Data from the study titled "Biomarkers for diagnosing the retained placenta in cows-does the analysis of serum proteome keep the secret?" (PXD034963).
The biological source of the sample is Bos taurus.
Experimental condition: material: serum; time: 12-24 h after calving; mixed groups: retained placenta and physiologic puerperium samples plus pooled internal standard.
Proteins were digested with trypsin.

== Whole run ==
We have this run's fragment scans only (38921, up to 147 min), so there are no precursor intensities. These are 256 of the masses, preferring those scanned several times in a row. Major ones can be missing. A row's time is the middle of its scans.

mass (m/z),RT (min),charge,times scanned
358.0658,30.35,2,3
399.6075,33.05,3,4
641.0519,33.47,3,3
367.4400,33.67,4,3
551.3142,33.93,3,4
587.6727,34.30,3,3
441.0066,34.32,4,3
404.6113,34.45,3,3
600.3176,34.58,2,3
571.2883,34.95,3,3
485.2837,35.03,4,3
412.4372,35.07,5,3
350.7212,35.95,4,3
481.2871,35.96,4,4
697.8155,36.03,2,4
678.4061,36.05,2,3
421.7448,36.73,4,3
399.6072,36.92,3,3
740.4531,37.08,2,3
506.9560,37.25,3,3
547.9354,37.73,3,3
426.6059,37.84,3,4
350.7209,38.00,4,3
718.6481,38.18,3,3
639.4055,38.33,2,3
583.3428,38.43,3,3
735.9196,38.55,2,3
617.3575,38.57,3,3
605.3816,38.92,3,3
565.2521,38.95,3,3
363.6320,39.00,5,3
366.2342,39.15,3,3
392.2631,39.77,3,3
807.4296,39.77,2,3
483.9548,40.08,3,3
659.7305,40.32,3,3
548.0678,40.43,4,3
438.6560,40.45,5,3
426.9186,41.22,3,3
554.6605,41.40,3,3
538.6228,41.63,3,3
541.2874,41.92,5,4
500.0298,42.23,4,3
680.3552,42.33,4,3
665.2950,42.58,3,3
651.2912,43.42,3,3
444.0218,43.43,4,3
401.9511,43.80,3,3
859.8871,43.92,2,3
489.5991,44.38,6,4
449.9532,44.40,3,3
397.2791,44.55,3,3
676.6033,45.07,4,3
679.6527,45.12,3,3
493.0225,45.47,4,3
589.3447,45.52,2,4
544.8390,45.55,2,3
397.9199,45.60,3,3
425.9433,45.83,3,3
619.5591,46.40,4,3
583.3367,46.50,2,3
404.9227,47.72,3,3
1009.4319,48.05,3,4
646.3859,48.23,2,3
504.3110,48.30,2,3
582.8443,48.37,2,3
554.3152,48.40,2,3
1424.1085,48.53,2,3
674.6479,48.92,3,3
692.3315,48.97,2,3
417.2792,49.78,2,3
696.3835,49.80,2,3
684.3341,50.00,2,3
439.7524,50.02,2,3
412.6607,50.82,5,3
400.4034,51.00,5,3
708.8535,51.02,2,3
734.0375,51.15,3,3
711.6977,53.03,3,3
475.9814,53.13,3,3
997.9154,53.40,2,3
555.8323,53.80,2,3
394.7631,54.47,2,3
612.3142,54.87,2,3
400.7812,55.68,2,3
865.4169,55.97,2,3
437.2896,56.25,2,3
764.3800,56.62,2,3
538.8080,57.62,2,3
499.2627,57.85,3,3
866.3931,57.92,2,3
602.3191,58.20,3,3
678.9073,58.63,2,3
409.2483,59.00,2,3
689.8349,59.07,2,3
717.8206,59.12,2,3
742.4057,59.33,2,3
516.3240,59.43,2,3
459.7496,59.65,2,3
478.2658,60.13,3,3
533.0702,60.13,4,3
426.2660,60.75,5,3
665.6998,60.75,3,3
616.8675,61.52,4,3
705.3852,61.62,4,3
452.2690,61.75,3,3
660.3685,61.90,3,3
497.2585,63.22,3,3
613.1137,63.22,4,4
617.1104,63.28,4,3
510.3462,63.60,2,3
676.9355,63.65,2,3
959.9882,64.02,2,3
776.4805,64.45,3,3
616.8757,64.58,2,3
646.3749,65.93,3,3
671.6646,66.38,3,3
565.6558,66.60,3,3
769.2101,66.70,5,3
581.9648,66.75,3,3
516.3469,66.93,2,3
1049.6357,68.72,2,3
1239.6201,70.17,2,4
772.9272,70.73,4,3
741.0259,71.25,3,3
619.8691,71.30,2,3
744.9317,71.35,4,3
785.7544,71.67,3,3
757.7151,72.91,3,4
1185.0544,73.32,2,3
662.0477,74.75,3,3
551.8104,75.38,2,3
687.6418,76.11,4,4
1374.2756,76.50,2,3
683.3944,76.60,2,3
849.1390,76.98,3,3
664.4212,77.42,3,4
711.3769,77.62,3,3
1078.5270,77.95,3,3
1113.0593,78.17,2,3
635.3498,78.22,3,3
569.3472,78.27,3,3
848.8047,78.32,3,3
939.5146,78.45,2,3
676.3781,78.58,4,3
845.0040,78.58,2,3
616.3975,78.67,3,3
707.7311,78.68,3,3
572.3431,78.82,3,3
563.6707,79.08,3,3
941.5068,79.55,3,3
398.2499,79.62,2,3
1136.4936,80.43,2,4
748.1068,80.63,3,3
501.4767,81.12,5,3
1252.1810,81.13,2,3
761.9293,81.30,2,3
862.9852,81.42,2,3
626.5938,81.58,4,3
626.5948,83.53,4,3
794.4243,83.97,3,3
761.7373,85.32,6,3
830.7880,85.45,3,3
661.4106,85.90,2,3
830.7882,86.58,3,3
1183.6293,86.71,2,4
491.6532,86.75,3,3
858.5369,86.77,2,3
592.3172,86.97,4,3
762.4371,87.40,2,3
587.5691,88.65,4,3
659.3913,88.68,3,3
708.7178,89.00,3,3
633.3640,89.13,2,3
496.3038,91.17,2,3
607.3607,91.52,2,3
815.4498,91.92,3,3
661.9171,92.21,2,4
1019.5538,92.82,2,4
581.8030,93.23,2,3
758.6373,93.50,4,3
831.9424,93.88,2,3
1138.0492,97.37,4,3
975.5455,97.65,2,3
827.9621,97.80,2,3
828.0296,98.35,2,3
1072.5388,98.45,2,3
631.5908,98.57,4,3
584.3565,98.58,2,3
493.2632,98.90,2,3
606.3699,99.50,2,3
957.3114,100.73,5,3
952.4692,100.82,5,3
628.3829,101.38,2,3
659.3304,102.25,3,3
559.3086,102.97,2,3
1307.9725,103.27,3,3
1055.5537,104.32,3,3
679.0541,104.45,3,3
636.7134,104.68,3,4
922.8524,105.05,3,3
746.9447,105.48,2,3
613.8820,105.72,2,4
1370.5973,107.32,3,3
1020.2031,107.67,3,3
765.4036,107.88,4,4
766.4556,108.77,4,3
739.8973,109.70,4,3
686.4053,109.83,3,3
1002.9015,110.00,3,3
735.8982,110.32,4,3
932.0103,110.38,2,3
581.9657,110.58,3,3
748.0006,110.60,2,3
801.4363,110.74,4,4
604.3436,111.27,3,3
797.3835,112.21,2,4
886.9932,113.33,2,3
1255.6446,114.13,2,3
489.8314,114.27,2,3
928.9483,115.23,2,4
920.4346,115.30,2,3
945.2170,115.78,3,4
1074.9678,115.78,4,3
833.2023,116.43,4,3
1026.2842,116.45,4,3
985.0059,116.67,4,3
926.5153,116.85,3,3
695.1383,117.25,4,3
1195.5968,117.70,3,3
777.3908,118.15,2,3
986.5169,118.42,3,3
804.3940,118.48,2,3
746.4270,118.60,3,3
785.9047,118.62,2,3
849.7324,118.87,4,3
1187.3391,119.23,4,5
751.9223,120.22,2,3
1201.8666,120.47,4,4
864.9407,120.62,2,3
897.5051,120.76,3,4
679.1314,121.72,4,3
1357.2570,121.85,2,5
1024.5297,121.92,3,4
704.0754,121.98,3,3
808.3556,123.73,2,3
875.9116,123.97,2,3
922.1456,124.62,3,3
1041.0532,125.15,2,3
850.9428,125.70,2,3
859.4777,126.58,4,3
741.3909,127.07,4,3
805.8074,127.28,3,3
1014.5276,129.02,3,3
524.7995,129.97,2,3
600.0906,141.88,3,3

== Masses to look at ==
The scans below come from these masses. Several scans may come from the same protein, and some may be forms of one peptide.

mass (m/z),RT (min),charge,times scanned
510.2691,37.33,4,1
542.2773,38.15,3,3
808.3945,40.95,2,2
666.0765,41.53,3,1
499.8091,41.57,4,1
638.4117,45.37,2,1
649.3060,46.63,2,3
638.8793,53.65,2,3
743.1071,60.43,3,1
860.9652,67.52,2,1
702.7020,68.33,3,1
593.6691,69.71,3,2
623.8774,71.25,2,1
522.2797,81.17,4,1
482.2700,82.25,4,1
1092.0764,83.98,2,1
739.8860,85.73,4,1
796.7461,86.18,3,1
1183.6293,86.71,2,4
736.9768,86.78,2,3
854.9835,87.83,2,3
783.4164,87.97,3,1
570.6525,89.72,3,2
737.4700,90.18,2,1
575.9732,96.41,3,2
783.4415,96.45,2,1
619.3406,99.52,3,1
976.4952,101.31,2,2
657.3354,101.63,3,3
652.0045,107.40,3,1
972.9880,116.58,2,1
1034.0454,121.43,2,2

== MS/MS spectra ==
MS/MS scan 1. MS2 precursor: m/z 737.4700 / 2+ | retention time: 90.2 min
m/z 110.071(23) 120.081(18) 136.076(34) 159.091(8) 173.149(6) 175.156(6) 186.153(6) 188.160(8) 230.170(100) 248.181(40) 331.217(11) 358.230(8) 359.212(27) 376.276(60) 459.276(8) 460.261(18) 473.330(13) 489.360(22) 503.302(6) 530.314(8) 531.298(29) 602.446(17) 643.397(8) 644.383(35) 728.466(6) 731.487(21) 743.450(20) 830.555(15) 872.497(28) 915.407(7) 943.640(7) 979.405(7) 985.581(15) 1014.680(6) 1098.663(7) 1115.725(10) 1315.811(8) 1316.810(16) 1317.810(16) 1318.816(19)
Interpretation: (tmt)-Q(deam)TALVELLK(tmt) - high, 99%
Peak annotations: 230.170: cleaved tag, 331.217: a1, 359.212: b1, 376.276: y1, 460.261: b2, 489.360: y2, 503.302: a3, 531.298: b3, 602.446: y3, 644.383: b4, 728.466: precursor-H2O++, 731.487: y4, 743.450: b5, 830.555: y5, 872.497: b6, 943.640: y6, 985.581: b7, 1014.680: y7, 1098.663: b8, 1115.725: y8

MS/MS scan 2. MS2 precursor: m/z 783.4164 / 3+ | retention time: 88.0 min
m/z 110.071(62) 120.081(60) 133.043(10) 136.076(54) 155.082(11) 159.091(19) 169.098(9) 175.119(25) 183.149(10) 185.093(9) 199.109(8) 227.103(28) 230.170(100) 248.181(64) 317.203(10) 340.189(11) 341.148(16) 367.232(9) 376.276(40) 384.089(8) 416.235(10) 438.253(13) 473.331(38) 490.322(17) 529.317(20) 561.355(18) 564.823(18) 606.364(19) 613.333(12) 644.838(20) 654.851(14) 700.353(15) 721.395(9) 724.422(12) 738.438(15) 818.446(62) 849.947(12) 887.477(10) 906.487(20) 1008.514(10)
Interpretation: (tmt)-LFTFHAD(-h2o)IC(cam)TLPDTEK(tmt) - very low, 20% or (tmt)-LFTFHADIC(cam)T(-h2o)LPDTEK(tmt) - very low, 20%
The fragments leave the site open.
Peak annotations, taking the likeliest candidate: 110.071: immonium H, 120.081: immonium F, 133.043: immonium C(cam), 230.170: cleaved tag, 376.276: y1, 438.253: b5++, 490.322: b2, 606.364: y3, 644.838: y9-NH3++, 700.353: b10-H2O++, 721.395: y4, 738.438: b4, 818.446: y5

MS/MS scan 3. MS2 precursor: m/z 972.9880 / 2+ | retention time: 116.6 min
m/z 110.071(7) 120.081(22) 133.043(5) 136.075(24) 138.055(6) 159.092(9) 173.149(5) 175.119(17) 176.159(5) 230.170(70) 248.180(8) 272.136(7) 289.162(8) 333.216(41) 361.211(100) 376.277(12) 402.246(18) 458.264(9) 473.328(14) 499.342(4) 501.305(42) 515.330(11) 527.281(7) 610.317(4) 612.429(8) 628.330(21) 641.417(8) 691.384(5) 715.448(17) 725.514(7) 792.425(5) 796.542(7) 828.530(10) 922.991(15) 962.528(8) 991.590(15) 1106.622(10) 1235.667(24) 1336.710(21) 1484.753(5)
Interpretation: (tmt)-MPC(triox)TEDYLSLILNR - fairly high, 90%
Peak annotations: 136.075: immonium Y, 175.119: y1, 230.170: cleaved tag, 272.136: y2-NH3, 289.162: y2, 333.216: a1, 361.211: b1, 402.246: y3, 458.264: b2, 515.330: y4, 715.448: y6, 828.530: y7, 991.590: y8, 1106.622: y9, 1235.667: y10, 1336.710: y11

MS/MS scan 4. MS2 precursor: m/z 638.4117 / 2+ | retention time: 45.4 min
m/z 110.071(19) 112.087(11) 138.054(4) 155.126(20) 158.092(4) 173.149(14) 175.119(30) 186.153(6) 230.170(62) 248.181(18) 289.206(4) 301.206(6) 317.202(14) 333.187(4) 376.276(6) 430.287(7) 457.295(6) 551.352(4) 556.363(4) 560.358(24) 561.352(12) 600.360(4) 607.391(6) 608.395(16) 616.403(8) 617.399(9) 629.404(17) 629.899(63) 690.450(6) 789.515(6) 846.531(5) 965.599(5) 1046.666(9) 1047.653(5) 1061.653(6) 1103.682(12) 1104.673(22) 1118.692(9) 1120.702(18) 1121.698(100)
Interpretation: (tmt)-SLGK(tmt)VGTR - fairly high, 95%
Peak annotations: 112.087: immonium R-NH3, 158.092: y1-NH3, 175.119: y1, 230.170: cleaved tag, 289.206: a1, 317.202: b1, 333.187: y3, 430.287: b2, 551.352: b7++, 629.404: precursor-H2O++, 629.899: precursor-NH3++, 789.515: y5, 846.531: y6

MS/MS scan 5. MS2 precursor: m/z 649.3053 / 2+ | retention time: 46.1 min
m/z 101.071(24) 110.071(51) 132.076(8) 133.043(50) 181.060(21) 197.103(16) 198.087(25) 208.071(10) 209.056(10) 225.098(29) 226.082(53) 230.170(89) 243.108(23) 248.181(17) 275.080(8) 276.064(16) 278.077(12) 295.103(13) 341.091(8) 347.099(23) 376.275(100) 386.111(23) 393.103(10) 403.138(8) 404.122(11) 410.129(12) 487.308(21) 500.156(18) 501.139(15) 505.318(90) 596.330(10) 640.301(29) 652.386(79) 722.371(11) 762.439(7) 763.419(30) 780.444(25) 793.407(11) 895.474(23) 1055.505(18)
Interpretation: QNC(cam)DQFEK(tmt) - high, 99%
Peak annotations: 101.071: a1, 133.043: immonium C(cam), 225.098: b2-H2O, 226.082: b2-NH3, 230.170: cleaved tag, 243.108: b2, 275.080: NC(cam) internal, 276.064: C(cam)D internal, 376.275: y1, 386.111: b3-NH3, 403.138: b3, 404.122: C(cam)DQ internal, 487.308: y2-H2O, 500.156: b4-H2O, 501.139: b4-NH3, 505.318: y2, 640.301: precursor-H2O++, 652.386: y3, 762.439: y4-H2O, 763.419: y4-NH3, 780.444: y4, 895.474: y5, 1055.505: y6

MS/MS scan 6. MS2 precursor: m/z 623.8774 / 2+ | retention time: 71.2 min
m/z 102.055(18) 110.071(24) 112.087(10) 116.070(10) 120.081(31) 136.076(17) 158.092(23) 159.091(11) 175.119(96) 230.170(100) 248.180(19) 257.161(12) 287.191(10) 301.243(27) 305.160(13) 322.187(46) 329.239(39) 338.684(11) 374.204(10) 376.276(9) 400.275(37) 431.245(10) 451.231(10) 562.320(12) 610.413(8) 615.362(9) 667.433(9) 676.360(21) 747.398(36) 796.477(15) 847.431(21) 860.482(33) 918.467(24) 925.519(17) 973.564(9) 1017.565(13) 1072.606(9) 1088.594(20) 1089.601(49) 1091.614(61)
Interpretation: (tmt)-GFQNALIVR - high, 99%
Peak annotations: 112.087: immonium R-NH3, 120.081: immonium F, 158.092: y1-NH3, 175.119: y1, 230.170: cleaved tag, 257.161: y2-NH3, 287.191: b1, 562.320: b3, 615.362: precursor-NH3++, 676.360: b4, 747.398: b5, 860.482: b6, 973.564: b7

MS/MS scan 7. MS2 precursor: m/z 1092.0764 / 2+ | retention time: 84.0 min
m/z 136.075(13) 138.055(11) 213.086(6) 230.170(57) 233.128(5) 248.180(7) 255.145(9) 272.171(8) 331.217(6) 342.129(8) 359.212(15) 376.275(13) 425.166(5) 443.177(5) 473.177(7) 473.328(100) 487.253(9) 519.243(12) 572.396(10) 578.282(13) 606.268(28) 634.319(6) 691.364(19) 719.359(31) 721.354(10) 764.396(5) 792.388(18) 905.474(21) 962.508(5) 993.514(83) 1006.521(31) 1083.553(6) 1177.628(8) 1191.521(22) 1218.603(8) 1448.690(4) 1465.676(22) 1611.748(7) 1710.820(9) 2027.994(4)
Interpretation: (tmt)-PC(cam)FSALTPDETYVPK(tmt) - high, 99%
Peak annotations: 136.075: immonium Y, 213.086: PD internal, 230.170: cleaved tag, 342.129: PDE internal, 376.275: y1, 443.177: TPDE internal, 473.328: y2, 487.253: b2, 572.396: y3, 634.319: b3, 721.354: b4, 764.396: a5, 792.388: b5, 905.474: b6, 1006.521: b7, 1083.553: precursor-NH3++, 1177.628: y8, 1218.603: b9, 1448.690: b11, 1611.748: b12, 1710.820: b13

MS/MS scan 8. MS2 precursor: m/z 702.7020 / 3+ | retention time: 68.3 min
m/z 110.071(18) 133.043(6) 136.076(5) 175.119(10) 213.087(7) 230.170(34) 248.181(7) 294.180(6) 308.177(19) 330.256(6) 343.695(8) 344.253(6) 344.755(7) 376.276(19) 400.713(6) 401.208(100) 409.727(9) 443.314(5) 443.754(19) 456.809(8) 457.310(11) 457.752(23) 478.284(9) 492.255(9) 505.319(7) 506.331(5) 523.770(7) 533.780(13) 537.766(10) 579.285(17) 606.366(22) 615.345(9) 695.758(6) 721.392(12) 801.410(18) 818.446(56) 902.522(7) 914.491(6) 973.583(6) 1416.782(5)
Interpretation: (tmt)-TFHADIC(cam)TLPDTEK(tmt) - high, 99%
Peak annotations: 110.071: immonium H, 133.043: immonium C(cam), 213.087: PD internal, 230.170: cleaved tag, 308.177: b3++, 343.695: b4++, 376.276: y1, 401.208: b5++, 409.727: y5++, 457.752: b6++, 478.284: b2, 505.319: y2, 537.766: b7++, 579.285: b8-H2O++, 606.366: y3, 615.345: b3, 721.392: y4, 801.410: b5, 818.446: y5, 914.491: b6

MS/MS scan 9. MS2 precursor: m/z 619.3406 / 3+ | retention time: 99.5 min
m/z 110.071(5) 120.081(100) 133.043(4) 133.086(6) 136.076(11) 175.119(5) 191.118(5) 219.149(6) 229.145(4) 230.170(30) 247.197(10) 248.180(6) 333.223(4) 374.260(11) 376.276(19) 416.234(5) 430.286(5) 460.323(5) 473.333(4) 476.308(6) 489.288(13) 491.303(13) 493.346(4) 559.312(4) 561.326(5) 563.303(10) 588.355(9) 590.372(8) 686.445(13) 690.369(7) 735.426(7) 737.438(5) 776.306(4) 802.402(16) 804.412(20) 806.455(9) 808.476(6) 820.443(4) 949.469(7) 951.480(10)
Interpretation: (tmt)-T(-h2o)VM(ox)ENFVAFVDK(tmt) - low, 50% or (tmt)-TVM(ox)E(-h2o)NFVAFVDK(tmt) - low, 40%
The fragments leave the site open.
Peak annotations, taking the likeliest candidate: 120.081: immonium F, 230.170: cleaved tag, 376.276: y1, 491.303: y2, 559.312: b3, 590.372: y3, 737.438: y4, 802.402: b5, 808.476: y5, 949.469: b6

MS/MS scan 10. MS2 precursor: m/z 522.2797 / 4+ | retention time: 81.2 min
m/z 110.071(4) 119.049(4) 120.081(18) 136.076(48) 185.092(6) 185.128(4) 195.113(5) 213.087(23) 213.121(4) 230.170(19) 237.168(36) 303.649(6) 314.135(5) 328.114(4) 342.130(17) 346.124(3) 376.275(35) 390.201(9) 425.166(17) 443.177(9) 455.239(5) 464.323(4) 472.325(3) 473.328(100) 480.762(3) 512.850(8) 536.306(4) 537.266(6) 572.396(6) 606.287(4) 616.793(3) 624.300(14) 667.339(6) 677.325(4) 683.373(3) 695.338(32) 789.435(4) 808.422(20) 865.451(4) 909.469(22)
Against scan 7, the neutral mass is about 97.05 Da lighter. The peaks in common include that scan's y1, y2 and y3. Moved by the same mass: that scan's b2 to 390.201 (b1 here), b3 to 537.266 (b2 here), b4 to 624.300 (b3 here), b5 to 695.338 (b4 here), b6 to 808.422 (b5 here).
Interpretation: (tmt)-C(cam)FSALTPDETYVPK(tmt) - high, 99%
Peak annotations: 120.081: immonium F, 136.076: immonium Y, 185.092: PD-CO internal, 185.128: AL internal, 213.087: PD internal, 230.170: cleaved tag, 237.168: y2++, 314.135: TPD internal, 328.114: DET-H2O internal, 342.130: PDE internal, 346.124: DET internal, 376.275: y1, 390.201: b1, 443.177: TPDE internal, 473.328: y2, 537.266: b2, 572.396: y3, 606.287: b3-H2O, 624.300: b3, 667.339: a4, 677.325: b4-H2O, 695.338: b4, 808.422: b5, 909.469: b6

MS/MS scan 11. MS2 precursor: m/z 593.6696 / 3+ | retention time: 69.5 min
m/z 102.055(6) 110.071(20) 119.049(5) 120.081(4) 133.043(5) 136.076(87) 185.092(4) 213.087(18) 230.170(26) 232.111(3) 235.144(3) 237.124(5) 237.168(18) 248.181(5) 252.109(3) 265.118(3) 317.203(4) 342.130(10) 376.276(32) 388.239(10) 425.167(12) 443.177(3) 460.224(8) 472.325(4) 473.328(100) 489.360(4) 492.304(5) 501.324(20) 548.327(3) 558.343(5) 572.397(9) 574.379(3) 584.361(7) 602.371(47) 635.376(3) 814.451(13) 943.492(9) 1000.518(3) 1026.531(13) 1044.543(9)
Relative to scan 10, the neutral mass is about 307.10 Da lighter. Shared peaks include scan 10's y1, y2, y2++ and y3. Moved by the same mass: that scan's b3 to 317.203 (b1 here), b4 to 388.239 (b2 here), b5 to 501.324 (b3 here), b6 to 602.371 (b4 here).
Interpretation: (tmt)-SALTPDETYVPK(tmt) - high, 99%
Peak annotations: 102.055: immonium E, 136.076: immonium Y, 185.092: PD-CO internal, 213.087: PD internal, 230.170: cleaved tag, 237.124: TY-CO internal, 237.168: y2++, 265.118: TY internal, 317.203: b1, 342.130: PDE internal, 376.276: y1, 388.239: b2, 443.177: TPDE internal, 473.328: y2, 501.324: b3, 572.397: y3, 574.379: a4, 584.361: b4-H2O, 602.371: b4, 814.451: b6, 943.492: b7, 1026.531: b8-H2O, 1044.543: b8

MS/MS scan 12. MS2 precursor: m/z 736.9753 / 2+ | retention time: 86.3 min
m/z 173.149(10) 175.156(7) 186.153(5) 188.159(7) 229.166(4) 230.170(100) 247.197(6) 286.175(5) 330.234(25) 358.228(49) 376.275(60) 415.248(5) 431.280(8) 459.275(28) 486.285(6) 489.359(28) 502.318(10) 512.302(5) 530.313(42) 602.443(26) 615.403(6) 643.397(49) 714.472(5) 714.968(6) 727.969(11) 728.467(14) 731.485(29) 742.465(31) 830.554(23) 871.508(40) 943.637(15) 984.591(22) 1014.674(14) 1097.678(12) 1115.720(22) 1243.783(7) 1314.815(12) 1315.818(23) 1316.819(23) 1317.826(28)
Relative to scan 1, the neutral mass is about 0.99 Da lighter. The peaks in common include that scan's y1, y2, y3, y4, y5, y6, y7 and y8. Shifted by that mass: that scan's b1 to 358.228, b2 to 459.275, b3 to 530.313, b4 to 643.397, b5 to 742.465.
Interpretation: (tmt)-QTALVELLK(tmt) - high, 99%
Peak annotations: 230.170: cleaved tag, 286.175: TAL internal, 330.234: a1, 358.228: b1, 376.275: y1, 431.280: a2, 459.275: b2, 489.359: y2, 502.318: a3, 512.302: b3-H2O, 530.313: b3, 602.443: y3, 615.403: a4, 643.397: b4, 714.472: a5, 727.969: precursor-H2O++, 728.467: precursor-NH3++, 731.485: y4, 742.465: b5, 830.554: y5, 871.508: b6, 943.637: y6, 984.591: b7, 1014.674: y7, 1097.678: b8, 1115.720: y8

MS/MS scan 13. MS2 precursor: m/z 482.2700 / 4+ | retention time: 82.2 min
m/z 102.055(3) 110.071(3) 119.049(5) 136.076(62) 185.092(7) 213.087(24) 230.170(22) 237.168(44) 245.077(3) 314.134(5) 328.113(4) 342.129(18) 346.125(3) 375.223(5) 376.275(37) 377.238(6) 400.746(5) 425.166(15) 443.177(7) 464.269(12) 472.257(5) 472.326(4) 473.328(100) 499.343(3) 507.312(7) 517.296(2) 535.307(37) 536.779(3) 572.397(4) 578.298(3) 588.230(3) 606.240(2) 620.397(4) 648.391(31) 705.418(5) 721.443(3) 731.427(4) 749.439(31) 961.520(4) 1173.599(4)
Relative to scan 11, this peptide measures about 147.06 Da heavier. The peaks in common include scan 11's y1, y2, y2++ and y3. Moved by the same mass: that scan's b1 to 464.269 (b2 here), b2 to 535.307 (b3 here), b3 to 648.391 (b4 here), b4 to 749.439 (b5 here), b6 to 961.520 (b7 here).
Interpretation: (tmt)-FSALTPDETYVPK(tmt) - high, 99%
Peak annotations: 102.055: immonium E, 136.076: immonium Y, 185.092: PD-CO internal, 213.087: PD internal, 230.170: cleaved tag, 237.168: y2++, 245.077: DE internal, 314.134: TPD internal, 328.113: DET-H2O internal, 342.129: PDE internal, 346.125: DET internal, 376.275: y1, 377.238: b1, 443.177: TPDE internal, 464.269: b2, 473.328: y2, 507.312: a3, 517.296: b3-H2O, 535.307: b3, 572.397: y3, 606.240: PDETY internal, 620.397: a4, 648.391: b4, 721.443: a5, 731.427: b5-H2O, 749.439: b5, 961.520: b7, 1173.599: b9-H2O

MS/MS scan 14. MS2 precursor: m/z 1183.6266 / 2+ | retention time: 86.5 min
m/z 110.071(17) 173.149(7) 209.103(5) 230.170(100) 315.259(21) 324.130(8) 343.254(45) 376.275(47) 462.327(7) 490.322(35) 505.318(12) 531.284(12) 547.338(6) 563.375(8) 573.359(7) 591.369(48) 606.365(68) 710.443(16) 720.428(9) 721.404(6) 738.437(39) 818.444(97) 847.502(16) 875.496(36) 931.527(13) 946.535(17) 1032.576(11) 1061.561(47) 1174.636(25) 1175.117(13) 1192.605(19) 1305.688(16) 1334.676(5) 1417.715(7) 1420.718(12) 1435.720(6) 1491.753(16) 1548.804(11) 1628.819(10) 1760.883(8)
Against scan 8, the neutral mass is about 260.15 Da heavier. Shared peaks include scan 8's y1, y2, y3 and y5. Moved by the same mass: that scan's b2 to 738.437 (b4 here), b3 to 875.496 (b5 here), b5 to 1061.561 (b7 here), b6 to 1174.636 (b8 here).
Interpretation: (tmt)-LFTFHADIC(cam)TLPDTEK(tmt) - high, 99%
Peak annotations: 110.071: immonium H, 209.103: HA internal, 230.170: cleaved tag, 315.259: a1, 324.130: HAD internal, 343.254: b1, 376.275: y1, 462.327: a2, 490.322: b2, 505.318: y2, 563.375: a3, 573.359: b3-H2O, 591.369: b3, 606.365: y3, 710.443: a4, 720.428: b4-H2O, 738.437: b4, 818.444: y5, 847.502: a5, 875.496: b5, 931.527: y6, 946.535: b6, 1032.576: y7, 1061.561: b7, 1174.636: b8, 1175.117: precursor-NH3++, 1192.605: y8, 1305.688: y9, 1334.676: b9, 1417.715: b10-H2O, 1420.718: y10, 1435.720: b10, 1491.753: y11, 1548.804: b11, 1628.819: y12, 1760.883: b13

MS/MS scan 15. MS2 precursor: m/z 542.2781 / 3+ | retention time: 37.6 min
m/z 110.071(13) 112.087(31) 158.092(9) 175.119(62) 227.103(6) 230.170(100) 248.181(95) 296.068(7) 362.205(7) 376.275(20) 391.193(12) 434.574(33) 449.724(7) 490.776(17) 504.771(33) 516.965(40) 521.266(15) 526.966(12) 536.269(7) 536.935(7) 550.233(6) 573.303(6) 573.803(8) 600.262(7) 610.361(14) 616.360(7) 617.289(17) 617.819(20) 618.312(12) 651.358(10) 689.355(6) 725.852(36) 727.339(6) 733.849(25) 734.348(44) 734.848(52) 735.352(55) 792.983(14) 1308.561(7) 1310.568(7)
Interpretation: (tmt)-C(cam)C(cam)TK(tmt)PESER - high, 99%
Peak annotations: 112.087: immonium R-NH3, 158.092: y1-NH3, 175.119: y1, 230.170: cleaved tag, 362.205: a1, 391.193: y3, 504.771: b4++, 536.269: precursor-H2O+++, 550.233: b2, 600.262: y5-NH3, 617.289: y5, 617.819: b6++, 618.312: y8++, 725.852: b8++

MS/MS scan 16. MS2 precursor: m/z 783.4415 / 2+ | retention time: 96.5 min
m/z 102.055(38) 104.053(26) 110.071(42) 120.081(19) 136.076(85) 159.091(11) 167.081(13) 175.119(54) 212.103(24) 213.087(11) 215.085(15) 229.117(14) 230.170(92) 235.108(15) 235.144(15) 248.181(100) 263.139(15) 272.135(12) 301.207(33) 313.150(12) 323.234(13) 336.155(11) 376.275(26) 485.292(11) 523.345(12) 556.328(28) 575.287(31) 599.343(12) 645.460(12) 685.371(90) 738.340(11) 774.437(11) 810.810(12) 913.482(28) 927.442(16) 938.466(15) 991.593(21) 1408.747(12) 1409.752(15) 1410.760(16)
Interpretation: (tmt)-TEDYLSLILNR - medium, 75%
Peak annotations: 102.055: immonium E, 136.076: immonium Y, 175.119: y1, 230.170: cleaved tag, 272.135: y2-NH3, 575.287: b3, 774.437: precursor-H2O++, 938.466: b6, 991.593: y8

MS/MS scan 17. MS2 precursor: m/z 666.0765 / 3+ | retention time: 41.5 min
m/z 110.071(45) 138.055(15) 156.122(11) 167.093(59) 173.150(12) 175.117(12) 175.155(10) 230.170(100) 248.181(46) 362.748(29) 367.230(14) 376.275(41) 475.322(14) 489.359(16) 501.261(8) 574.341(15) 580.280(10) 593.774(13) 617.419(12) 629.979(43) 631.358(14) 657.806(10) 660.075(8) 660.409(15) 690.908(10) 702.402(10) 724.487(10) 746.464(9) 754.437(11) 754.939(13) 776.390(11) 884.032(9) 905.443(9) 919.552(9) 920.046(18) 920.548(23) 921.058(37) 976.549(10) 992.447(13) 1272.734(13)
Interpretation: HK(tmt)PK(tmt)ATEEQLK(tmt) - high, 99%
Peak annotations: 110.071: immonium H, 230.170: cleaved tag, 376.275: y1, 475.322: b4++, 489.359: y2, 617.419: y3, 660.075: precursor-H2O+++, 660.409: precursor-NH3+++, 746.464: y4, 754.437: b9++, 754.939: b9++ M+1, 976.549: y6

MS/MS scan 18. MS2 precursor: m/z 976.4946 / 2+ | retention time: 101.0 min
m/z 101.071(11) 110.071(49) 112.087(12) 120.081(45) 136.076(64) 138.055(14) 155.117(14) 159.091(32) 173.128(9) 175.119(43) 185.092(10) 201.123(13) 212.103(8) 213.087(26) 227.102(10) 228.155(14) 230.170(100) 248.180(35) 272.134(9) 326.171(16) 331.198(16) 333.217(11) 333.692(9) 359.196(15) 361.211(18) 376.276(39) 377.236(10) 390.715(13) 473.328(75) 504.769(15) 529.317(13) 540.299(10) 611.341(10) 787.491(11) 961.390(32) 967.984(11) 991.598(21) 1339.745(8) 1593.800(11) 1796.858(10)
Interpretation: (tmt)-MP(ox)C(cam)T(-h2o)EDYLSLILNR - very low, 20% or (tmt)-M(ox)PC(cam)TED(-h2o)YLSLILNR - very low, 10% or (tmt)-M(ox)PC(cam)T(-h2o)EDYLSLILNR - very low, 5%
The fragments leave the site open.
Peak annotations, taking the likeliest candidate: 112.087: immonium R-NH3, 136.076: immonium Y, 175.119: y1, 230.170: cleaved tag, 272.134: y2-NH3, 333.217: a1, 361.211: b1, 961.390: b6, 967.984: precursor-NH3++, 991.598: y8

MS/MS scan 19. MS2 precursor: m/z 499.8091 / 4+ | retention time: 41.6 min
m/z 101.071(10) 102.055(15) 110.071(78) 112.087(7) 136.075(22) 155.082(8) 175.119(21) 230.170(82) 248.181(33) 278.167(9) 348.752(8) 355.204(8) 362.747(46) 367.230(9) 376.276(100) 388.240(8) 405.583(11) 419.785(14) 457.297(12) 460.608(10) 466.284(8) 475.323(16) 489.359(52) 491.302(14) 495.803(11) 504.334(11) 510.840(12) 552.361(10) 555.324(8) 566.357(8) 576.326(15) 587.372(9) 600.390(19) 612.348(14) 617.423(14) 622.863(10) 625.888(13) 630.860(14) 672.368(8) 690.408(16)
Same neutral mass as scan 17, at another charge and at about the same time. The peaks in common include scan 17's b4++, y1, y2 and y3.
Interpretation: HK(tmt)PK(tmt)ATEEQLK(tmt) - high, 99%
Peak annotations: 101.071: immonium Q, 102.055: immonium E, 110.071: immonium H, 230.170: cleaved tag, 376.276: y1, 460.608: b8+++, 475.323: b4++, 489.359: y2, 510.840: b5++, 552.361: b6-H2O++, 600.390: y3-NH3, 617.423: y3, 625.888: b7++, 690.408: b8++

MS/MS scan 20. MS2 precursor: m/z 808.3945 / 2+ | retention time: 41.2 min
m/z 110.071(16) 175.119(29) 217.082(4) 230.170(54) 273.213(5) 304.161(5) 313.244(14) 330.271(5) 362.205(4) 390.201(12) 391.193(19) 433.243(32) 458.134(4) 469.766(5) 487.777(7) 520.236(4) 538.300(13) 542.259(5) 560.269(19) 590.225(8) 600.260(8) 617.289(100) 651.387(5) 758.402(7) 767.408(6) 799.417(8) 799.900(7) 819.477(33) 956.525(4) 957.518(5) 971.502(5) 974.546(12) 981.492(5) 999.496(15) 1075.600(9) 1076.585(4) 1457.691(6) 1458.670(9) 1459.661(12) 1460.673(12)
Against scan 15, this peptide measures about 9.04 Da lighter. The peaks in common include that scan's y1, y3 and y5.
Interpretation: (tmt)-C(cam)C(triox)TK(tmt)PESER - fairly high, 90%
Peak annotations: 175.119: y1, 217.082: ES internal, 230.170: cleaved tag, 304.161: y2, 362.205: a1, 390.201: b1, 391.193: y3, 487.777: y6++, 520.236: y4, 538.300: y7++, 600.260: y5-NH3, 617.289: y5, 957.518: y6-NH3, 971.502: a4, 974.546: y6, 981.492: b4-H2O, 999.496: b4, 1075.600: y7

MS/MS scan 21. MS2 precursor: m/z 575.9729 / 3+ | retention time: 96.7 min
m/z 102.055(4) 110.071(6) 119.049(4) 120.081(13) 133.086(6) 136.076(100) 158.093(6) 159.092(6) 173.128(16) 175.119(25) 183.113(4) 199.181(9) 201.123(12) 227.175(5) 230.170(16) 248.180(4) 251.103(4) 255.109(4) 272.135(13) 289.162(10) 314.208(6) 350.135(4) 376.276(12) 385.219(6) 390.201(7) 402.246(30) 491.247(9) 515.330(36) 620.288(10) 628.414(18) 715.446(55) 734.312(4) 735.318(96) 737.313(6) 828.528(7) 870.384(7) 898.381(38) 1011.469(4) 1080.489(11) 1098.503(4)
Relative to scan 3, the neutral mass is about 219.06 Da lighter. Recurring here: scan 3's y1, y2, y3, y4, y6 and y7.
Interpretation: (tmt)-C(cam)TEDYLSLILNR - high, 99%
Peak annotations: 102.055: immonium E, 136.076: immonium Y, 158.093: y1-NH3, 173.128: LS-CO internal, 175.119: y1, 183.113: LS-H2O internal, 199.181: LI-CO internal, 201.123: LS internal, 227.175: LI internal, 230.170: cleaved tag, 272.135: y2-NH3, 289.162: y2, 314.208: LSL internal, 385.219: y3-NH3, 390.201: b1, 402.246: y3, 491.247: b2, 515.330: y4, 620.288: b3, 628.414: y5, 715.446: y6, 735.318: b4, 828.528: y7, 870.384: a5, 898.381: b5, 1011.469: b6, 1080.489: b7-H2O, 1098.503: b7

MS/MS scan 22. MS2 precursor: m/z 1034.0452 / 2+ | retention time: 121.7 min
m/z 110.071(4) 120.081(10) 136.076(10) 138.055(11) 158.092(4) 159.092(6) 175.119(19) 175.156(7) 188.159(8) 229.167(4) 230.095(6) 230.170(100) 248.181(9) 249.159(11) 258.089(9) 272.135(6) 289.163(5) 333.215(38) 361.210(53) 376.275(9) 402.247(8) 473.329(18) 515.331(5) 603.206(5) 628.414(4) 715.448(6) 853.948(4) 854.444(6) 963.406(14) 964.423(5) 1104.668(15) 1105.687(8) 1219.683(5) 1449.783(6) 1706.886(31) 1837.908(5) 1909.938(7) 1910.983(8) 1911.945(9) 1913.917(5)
Interpretation: (tmt)-MPC(cam)TEDYLSLILNRL - high, 99%
Peak annotations: 136.076: immonium Y, 230.170: cleaved tag, 333.215: a1, 361.210: b1, 402.247: y3, 515.331: y4, 603.206: PC(cam)TED internal, 628.414: y5, 853.948: y14++, 854.444: y14++ M+1, 963.406: b6, 1104.668: y9, 1219.683: y10, 1449.783: y12, 1706.886: y14

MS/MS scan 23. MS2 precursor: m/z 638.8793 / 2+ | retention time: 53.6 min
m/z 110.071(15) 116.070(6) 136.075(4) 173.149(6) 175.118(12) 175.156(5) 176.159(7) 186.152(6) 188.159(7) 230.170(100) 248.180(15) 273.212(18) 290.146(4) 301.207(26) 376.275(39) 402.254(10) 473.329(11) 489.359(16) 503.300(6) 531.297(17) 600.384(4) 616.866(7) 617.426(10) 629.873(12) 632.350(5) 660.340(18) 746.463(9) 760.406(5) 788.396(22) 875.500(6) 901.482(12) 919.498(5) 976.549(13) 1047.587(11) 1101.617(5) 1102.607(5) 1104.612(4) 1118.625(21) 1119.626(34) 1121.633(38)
Against scan 17, the neutral mass is about 719.46 Da lighter. Recurring here: that scan's y1, y2, y4 and y6.
Interpretation: (tmt)-ATEEQLK(tmt) - high, 99%
Peak annotations: 230.170: cleaved tag, 273.212: a1, 301.207: b1, 376.275: y1, 402.254: b2, 489.359: y2, 503.300: a3, 531.297: b3, 629.873: precursor-H2O++, 660.340: b4, 746.463: y4, 760.406: a5, 788.396: b5, 875.500: y5, 901.482: b6, 976.549: y6

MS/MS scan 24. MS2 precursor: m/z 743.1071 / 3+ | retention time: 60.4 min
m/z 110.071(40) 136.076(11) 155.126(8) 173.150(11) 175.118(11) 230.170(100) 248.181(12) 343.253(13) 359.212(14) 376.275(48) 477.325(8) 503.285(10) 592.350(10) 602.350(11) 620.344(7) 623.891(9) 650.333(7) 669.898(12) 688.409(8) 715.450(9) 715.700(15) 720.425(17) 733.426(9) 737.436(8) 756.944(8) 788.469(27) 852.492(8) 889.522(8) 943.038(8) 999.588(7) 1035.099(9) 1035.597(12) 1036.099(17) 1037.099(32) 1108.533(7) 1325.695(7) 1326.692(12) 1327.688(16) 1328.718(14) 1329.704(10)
Interpretation: (tmt)-LC(cam)VLHEK(tmt)TPVSEK(tmt) - high, 99%
Peak annotations: 110.071: immonium H, 230.170: cleaved tag, 343.253: b1, 376.275: y1, 503.285: b2, 592.350: y3, 602.350: b3, 623.891: y7++, 669.898: b7++, 688.409: y8++, 715.450: b4, 720.425: b8++, 737.436: precursor-NH3+++, 756.944: y9++, 788.469: y5, 852.492: b5, 889.522: y6, 943.038: y12++
Probably co-isolated: (tmt)-EYQTIEDK(tmt), charge 2, m/z 742.41; its peaks: 620.344: y3, 650.333: b3, 733.426: y4, 1108.533: b7

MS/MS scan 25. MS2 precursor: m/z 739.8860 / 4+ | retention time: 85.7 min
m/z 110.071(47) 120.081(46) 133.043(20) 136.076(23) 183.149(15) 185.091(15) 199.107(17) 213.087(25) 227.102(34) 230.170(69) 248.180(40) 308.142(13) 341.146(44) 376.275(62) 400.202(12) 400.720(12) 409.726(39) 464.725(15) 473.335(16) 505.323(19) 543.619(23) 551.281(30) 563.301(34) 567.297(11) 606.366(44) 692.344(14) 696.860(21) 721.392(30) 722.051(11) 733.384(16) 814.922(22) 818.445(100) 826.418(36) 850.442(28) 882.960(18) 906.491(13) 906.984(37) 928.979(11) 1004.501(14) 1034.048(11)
Compared with scan 14, this peptide measures about 590.28 Da heavier. The peaks in common include scan 14's y1, y2, y3 and y5.
Interpretation: AFDEK(tmt)LFTFHADIC(cam)TLPDTEK(tmt) - fairly high, 90%
Peak annotations: 110.071: immonium H, 120.081: immonium F, 133.043: immonium C(cam), 185.091: PD-CO internal, 213.087: PD internal, 230.170: cleaved tag, 376.275: y1, 400.720: y5-H2O++, 409.726: y5++, 505.323: y2, 551.281: b12+++, 606.366: y3, 721.392: y4, 733.384: b10++, 818.445: y5, 826.418: b12++, 882.960: b13++, 1004.501: b15-H2O++

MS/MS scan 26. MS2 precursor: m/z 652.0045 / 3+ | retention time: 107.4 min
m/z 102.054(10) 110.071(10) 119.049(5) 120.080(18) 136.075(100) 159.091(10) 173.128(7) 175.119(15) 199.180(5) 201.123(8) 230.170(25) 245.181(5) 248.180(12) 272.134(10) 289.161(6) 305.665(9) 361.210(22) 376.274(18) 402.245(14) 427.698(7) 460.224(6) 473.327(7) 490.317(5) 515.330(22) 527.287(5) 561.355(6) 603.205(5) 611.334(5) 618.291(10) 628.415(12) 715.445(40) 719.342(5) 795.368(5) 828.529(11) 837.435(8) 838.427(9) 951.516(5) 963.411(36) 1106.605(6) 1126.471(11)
Compared with scan 3, this peptide measures about 9.03 Da heavier. Recurring here: that scan's b1, y1, y2, y3, y4, y6 and y7.
Interpretation: (tmt)-MPC(cam)TEDYLSLILNR - high, 99%
Peak annotations: 102.054: immonium E, 136.075: immonium Y, 173.128: LS-CO internal, 175.119: y1, 201.123: LS internal, 230.170: cleaved tag, 272.134: y2-NH3, 289.161: y2, 361.210: b1, 402.245: y3, 515.330: y4, 603.205: PC(cam)TED internal, 618.291: b3, 628.415: y5, 715.445: y6, 719.342: b4, 828.529: y7, 963.411: b6, 1126.471: b7

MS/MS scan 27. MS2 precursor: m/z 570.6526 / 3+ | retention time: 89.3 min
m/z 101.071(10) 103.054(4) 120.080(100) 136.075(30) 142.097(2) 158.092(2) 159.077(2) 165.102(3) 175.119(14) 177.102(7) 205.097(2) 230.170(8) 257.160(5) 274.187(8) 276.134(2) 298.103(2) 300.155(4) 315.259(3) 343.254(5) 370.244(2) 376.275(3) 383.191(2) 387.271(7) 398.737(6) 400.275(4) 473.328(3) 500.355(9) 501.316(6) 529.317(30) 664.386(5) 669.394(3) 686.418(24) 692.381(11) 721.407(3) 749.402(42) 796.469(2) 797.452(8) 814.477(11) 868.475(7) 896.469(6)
Interpretation: (tmt)-LGEYGFQN(deam)ALIVR - fairly high, 90%
Peak annotations: 101.071: immonium Q, 120.080: immonium F, 136.075: immonium Y, 158.092: y1-NH3, 175.119: y1, 177.102: GF-CO internal, 205.097: GF internal, 230.170: cleaved tag, 257.160: y2-NH3, 274.187: y2, 276.134: FQ internal, 300.155: N(deam)AL internal, 315.259: a1, 343.254: b1, 370.244: y3-NH3, 387.271: y3, 400.275: b2, 500.355: y4, 529.317: b3, 664.386: a4, 669.394: y6-NH3, 686.418: y6, 692.381: b4, 721.407: a5, 749.402: b5, 797.452: y7-NH3, 814.477: y7, 868.475: a6, 896.469: b6

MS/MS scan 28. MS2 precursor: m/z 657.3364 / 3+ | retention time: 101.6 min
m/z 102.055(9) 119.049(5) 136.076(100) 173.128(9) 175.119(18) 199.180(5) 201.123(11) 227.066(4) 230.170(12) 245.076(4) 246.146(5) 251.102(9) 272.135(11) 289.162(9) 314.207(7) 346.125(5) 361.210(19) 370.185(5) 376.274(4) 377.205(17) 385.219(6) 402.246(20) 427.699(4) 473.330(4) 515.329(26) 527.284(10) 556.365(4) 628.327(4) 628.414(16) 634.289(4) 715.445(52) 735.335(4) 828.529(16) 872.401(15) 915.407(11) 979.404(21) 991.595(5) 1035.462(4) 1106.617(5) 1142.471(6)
Compared with scan 26, this peptide measures about 16.00 Da heavier. The peaks in common include that scan's y1, y2, y3, y4, y5, y6 and y7. Shifted by that mass: scan 26's b1 to 377.205, b3 to 634.289, b4 to 735.335, b6 to 979.404, b7 to 1142.471.
Interpretation: (tmt)-M(ox)PC(cam)TEDYLSLILNR - high, 98%
Peak annotations: 102.055: immonium E, 136.076: immonium Y, 173.128: LS-CO internal, 175.119: y1, 201.123: LS internal, 227.066: ED-H2O internal, 230.170: cleaved tag, 245.076: ED internal, 272.135: y2-NH3, 289.162: y2, 314.207: LSL internal, 346.125: TED internal, 377.205: b1, 385.219: y3-NH3, 402.246: y3, 515.329: y4, 628.414: y5, 634.289: b3, 715.445: y6, 735.335: b4, 828.529: y7, 915.407: b6-CH4SO, 979.404: b6, 991.595: y8, 1106.617: y9, 1142.471: b7

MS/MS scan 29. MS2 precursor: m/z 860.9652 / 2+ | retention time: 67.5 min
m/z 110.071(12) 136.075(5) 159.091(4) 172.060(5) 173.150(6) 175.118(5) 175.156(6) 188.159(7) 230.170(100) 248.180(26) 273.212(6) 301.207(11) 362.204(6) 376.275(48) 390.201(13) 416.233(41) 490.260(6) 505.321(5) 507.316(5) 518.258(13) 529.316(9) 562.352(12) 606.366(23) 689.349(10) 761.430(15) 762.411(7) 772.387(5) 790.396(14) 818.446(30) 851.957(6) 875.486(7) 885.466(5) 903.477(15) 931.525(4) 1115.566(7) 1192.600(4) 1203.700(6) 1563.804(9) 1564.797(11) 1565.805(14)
Compared with scan 8, this peptide measures about 385.17 Da lighter. The peaks in common include that scan's y1, y2, y3 and y5. Shifted by that mass: scan 8's b5 to 416.233 (b2 here), b6 to 529.316 (b3 here).
Interpretation: (tmt)-ADIC(cam)TLPDTEK(tmt) - high, 99%
Peak annotations: 230.170: cleaved tag, 273.212: a1, 301.207: b1, 376.275: y1, 416.233: b2, 505.321: y2, 529.316: b3, 606.366: y3, 689.349: b4, 772.387: b5-H2O, 790.396: b5, 818.446: y5, 851.957: precursor-H2O++, 875.486: a6, 885.466: b6-H2O, 903.477: b6, 931.525: y6, 1115.566: b8, 1192.600: y8

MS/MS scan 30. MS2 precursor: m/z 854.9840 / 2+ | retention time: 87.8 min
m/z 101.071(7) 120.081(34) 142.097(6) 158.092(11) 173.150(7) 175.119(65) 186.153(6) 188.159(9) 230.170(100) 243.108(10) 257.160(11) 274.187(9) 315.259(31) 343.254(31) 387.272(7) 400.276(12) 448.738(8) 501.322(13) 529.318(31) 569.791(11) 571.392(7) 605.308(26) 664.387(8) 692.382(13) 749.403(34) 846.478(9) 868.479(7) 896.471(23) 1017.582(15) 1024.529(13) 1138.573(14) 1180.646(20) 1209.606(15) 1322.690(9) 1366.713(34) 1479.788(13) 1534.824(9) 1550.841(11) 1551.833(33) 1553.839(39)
Against scan 27, this peptide measures about 0.98 Da lighter. The peaks in common include scan 27's b2, b3, b4, b5, b6, y1, y2 and y3.
Interpretation: (tmt)-LGEYGFQNALIVR - high, 99%
Peak annotations: 101.071: immonium Q, 120.081: immonium F, 158.092: y1-NH3, 175.119: y1, 230.170: cleaved tag, 243.108: QN internal, 257.160: y2-NH3, 274.187: y2, 315.259: a1, 343.254: b1, 387.272: y3, 400.276: b2, 501.322: a3, 529.318: b3, 571.392: y5, 664.387: a4, 692.382: b4, 749.403: b5, 868.479: a6, 896.471: b6, 1017.582: y9, 1024.529: b7, 1138.573: b8, 1180.646: y10, 1209.606: b9, 1322.690: b10, 1366.713: y12

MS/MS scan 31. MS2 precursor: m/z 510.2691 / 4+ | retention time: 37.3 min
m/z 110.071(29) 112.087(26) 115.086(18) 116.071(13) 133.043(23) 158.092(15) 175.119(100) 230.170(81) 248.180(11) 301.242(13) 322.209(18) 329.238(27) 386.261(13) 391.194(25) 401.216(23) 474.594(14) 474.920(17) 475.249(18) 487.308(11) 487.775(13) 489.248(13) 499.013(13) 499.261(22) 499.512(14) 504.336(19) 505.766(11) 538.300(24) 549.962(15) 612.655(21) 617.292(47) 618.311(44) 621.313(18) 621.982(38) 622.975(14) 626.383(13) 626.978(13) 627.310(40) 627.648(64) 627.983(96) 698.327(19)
Against scan 15, this peptide measures about 413.23 Da heavier. Shared peaks include scan 15's y1, y3, y5 and y8++.
Interpretation: (tmt)-VGTRC(cam)C(cam)TK(tmt)PESER - high, 99%
Peak annotations: 112.087: immonium R-NH3, 133.043: immonium C(cam), 158.092: y1-NH3, 175.119: y1, 230.170: cleaved tag, 301.242: a1, 322.209: b4++, 329.238: b1, 386.261: b2, 391.194: y3, 474.594: b8+++, 487.308: b3, 487.775: y6++, 505.766: precursor-H2O++++, 538.300: y7++, 549.962: b10+++, 617.292: y5, 618.311: y8++, 621.982: b12+++, 626.383: b4-NH3, 698.327: y9++

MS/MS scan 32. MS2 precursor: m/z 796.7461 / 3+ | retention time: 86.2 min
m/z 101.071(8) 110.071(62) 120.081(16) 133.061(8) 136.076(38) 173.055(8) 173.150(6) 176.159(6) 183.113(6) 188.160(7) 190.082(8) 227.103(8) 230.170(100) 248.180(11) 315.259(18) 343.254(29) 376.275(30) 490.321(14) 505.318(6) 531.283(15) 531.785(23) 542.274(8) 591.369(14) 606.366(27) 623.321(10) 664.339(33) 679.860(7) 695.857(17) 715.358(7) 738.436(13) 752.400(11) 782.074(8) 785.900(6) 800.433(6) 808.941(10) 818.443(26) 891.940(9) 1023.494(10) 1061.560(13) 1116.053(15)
Interpretation: none found

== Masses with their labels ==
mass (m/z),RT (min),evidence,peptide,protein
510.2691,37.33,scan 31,(tmt)-VGTRC(cam)C(cam)TK(tmt)PESER,ALB
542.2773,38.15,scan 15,(tmt)-C(cam)C(cam)TK(tmt)PESER,ALB
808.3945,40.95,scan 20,(tmt)-C(cam)C(triox)TK(tmt)PESER,ALB
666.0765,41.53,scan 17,HK(tmt)PK(tmt)ATEEQLK(tmt),ALB
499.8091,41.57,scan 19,HK(tmt)PK(tmt)ATEEQLK(tmt),ALB
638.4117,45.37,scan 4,(tmt)-SLGK(tmt)VGTR,ALB
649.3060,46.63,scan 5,QNC(cam)DQFEK(tmt),ALB
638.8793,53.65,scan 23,(tmt)-ATEEQLK(tmt),ALB (or a close relative)
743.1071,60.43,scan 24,(tmt)-LC(cam)VLHEK(tmt)TPVSEK(tmt),ALB
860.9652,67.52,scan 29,(tmt)-ADIC(cam)TLPDTEK(tmt),ALB
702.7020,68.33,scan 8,(tmt)-TFHADIC(cam)TLPDTEK(tmt),ALB
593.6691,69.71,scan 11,(tmt)-SALTPDETYVPK(tmt),ALB
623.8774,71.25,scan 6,(tmt)-GFQNALIVR,ALB
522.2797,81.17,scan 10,(tmt)-C(cam)FSALTPDETYVPK(tmt),ALB
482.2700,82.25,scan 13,(tmt)-FSALTPDETYVPK(tmt),ALB
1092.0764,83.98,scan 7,(tmt)-PC(cam)FSALTPDETYVPK(tmt),ALB
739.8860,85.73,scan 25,AFDEK(tmt)LFTFHADIC(cam)TLPDTEK(tmt),ALB
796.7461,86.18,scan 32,no label,-
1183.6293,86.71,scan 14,(tmt)-LFTFHADIC(cam)TLPDTEK(tmt),ALB
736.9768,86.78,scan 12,(tmt)-QTALVELLK(tmt),ALB
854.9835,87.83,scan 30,(tmt)-LGEYGFQNALIVR,ALB
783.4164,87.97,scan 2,(tmt)-LFTFHAD(-h2o)IC(cam)TLPDTEK(tmt) (only a guess),"ALB, if the peptide is right"
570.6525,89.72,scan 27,(tmt)-LGEYGFQN(deam)ALIVR,ALB
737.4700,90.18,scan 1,(tmt)-Q(deam)TALVELLK(tmt),ALB
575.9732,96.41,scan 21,(tmt)-C(cam)TEDYLSLILNR,ALB
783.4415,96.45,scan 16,(tmt)-TEDYLSLILNR (uncertain),"ALB, if the peptide is right"
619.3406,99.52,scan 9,(tmt)-T(-h2o)VM(ox)ENFVAFVDK(tmt) (site uncertain),ALB
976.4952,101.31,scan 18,(tmt)-MP(ox)C(cam)T(-h2o)EDYLSLILNR (only a guess),"ALB, if the peptide is right"
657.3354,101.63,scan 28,(tmt)-M(ox)PC(cam)TEDYLSLILNR,ALB
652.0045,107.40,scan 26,(tmt)-MPC(cam)TEDYLSLILNR,ALB
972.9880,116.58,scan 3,(tmt)-MPC(triox)TEDYLSLILNR,ALB
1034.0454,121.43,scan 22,(tmt)-MPC(cam)TEDYLSLILNRL,ALB

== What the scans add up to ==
- Scans 1, 3, 4, 5, 6, 7, 8, 9, 10, 11, 12, 13, 14, 15, 17, 19, 20, 21, 22, 23, 24, 25, 26, 27, 28, 29, 30 and 31: 22 peptides of Albumin (ALB, P02769). These scans cover residues 413-433, 452-495, 509-544 and 549-580 of its 607 residues. 1 of the peptides could also come from a close relative. Scans 2, 16 and 18 may belong here too.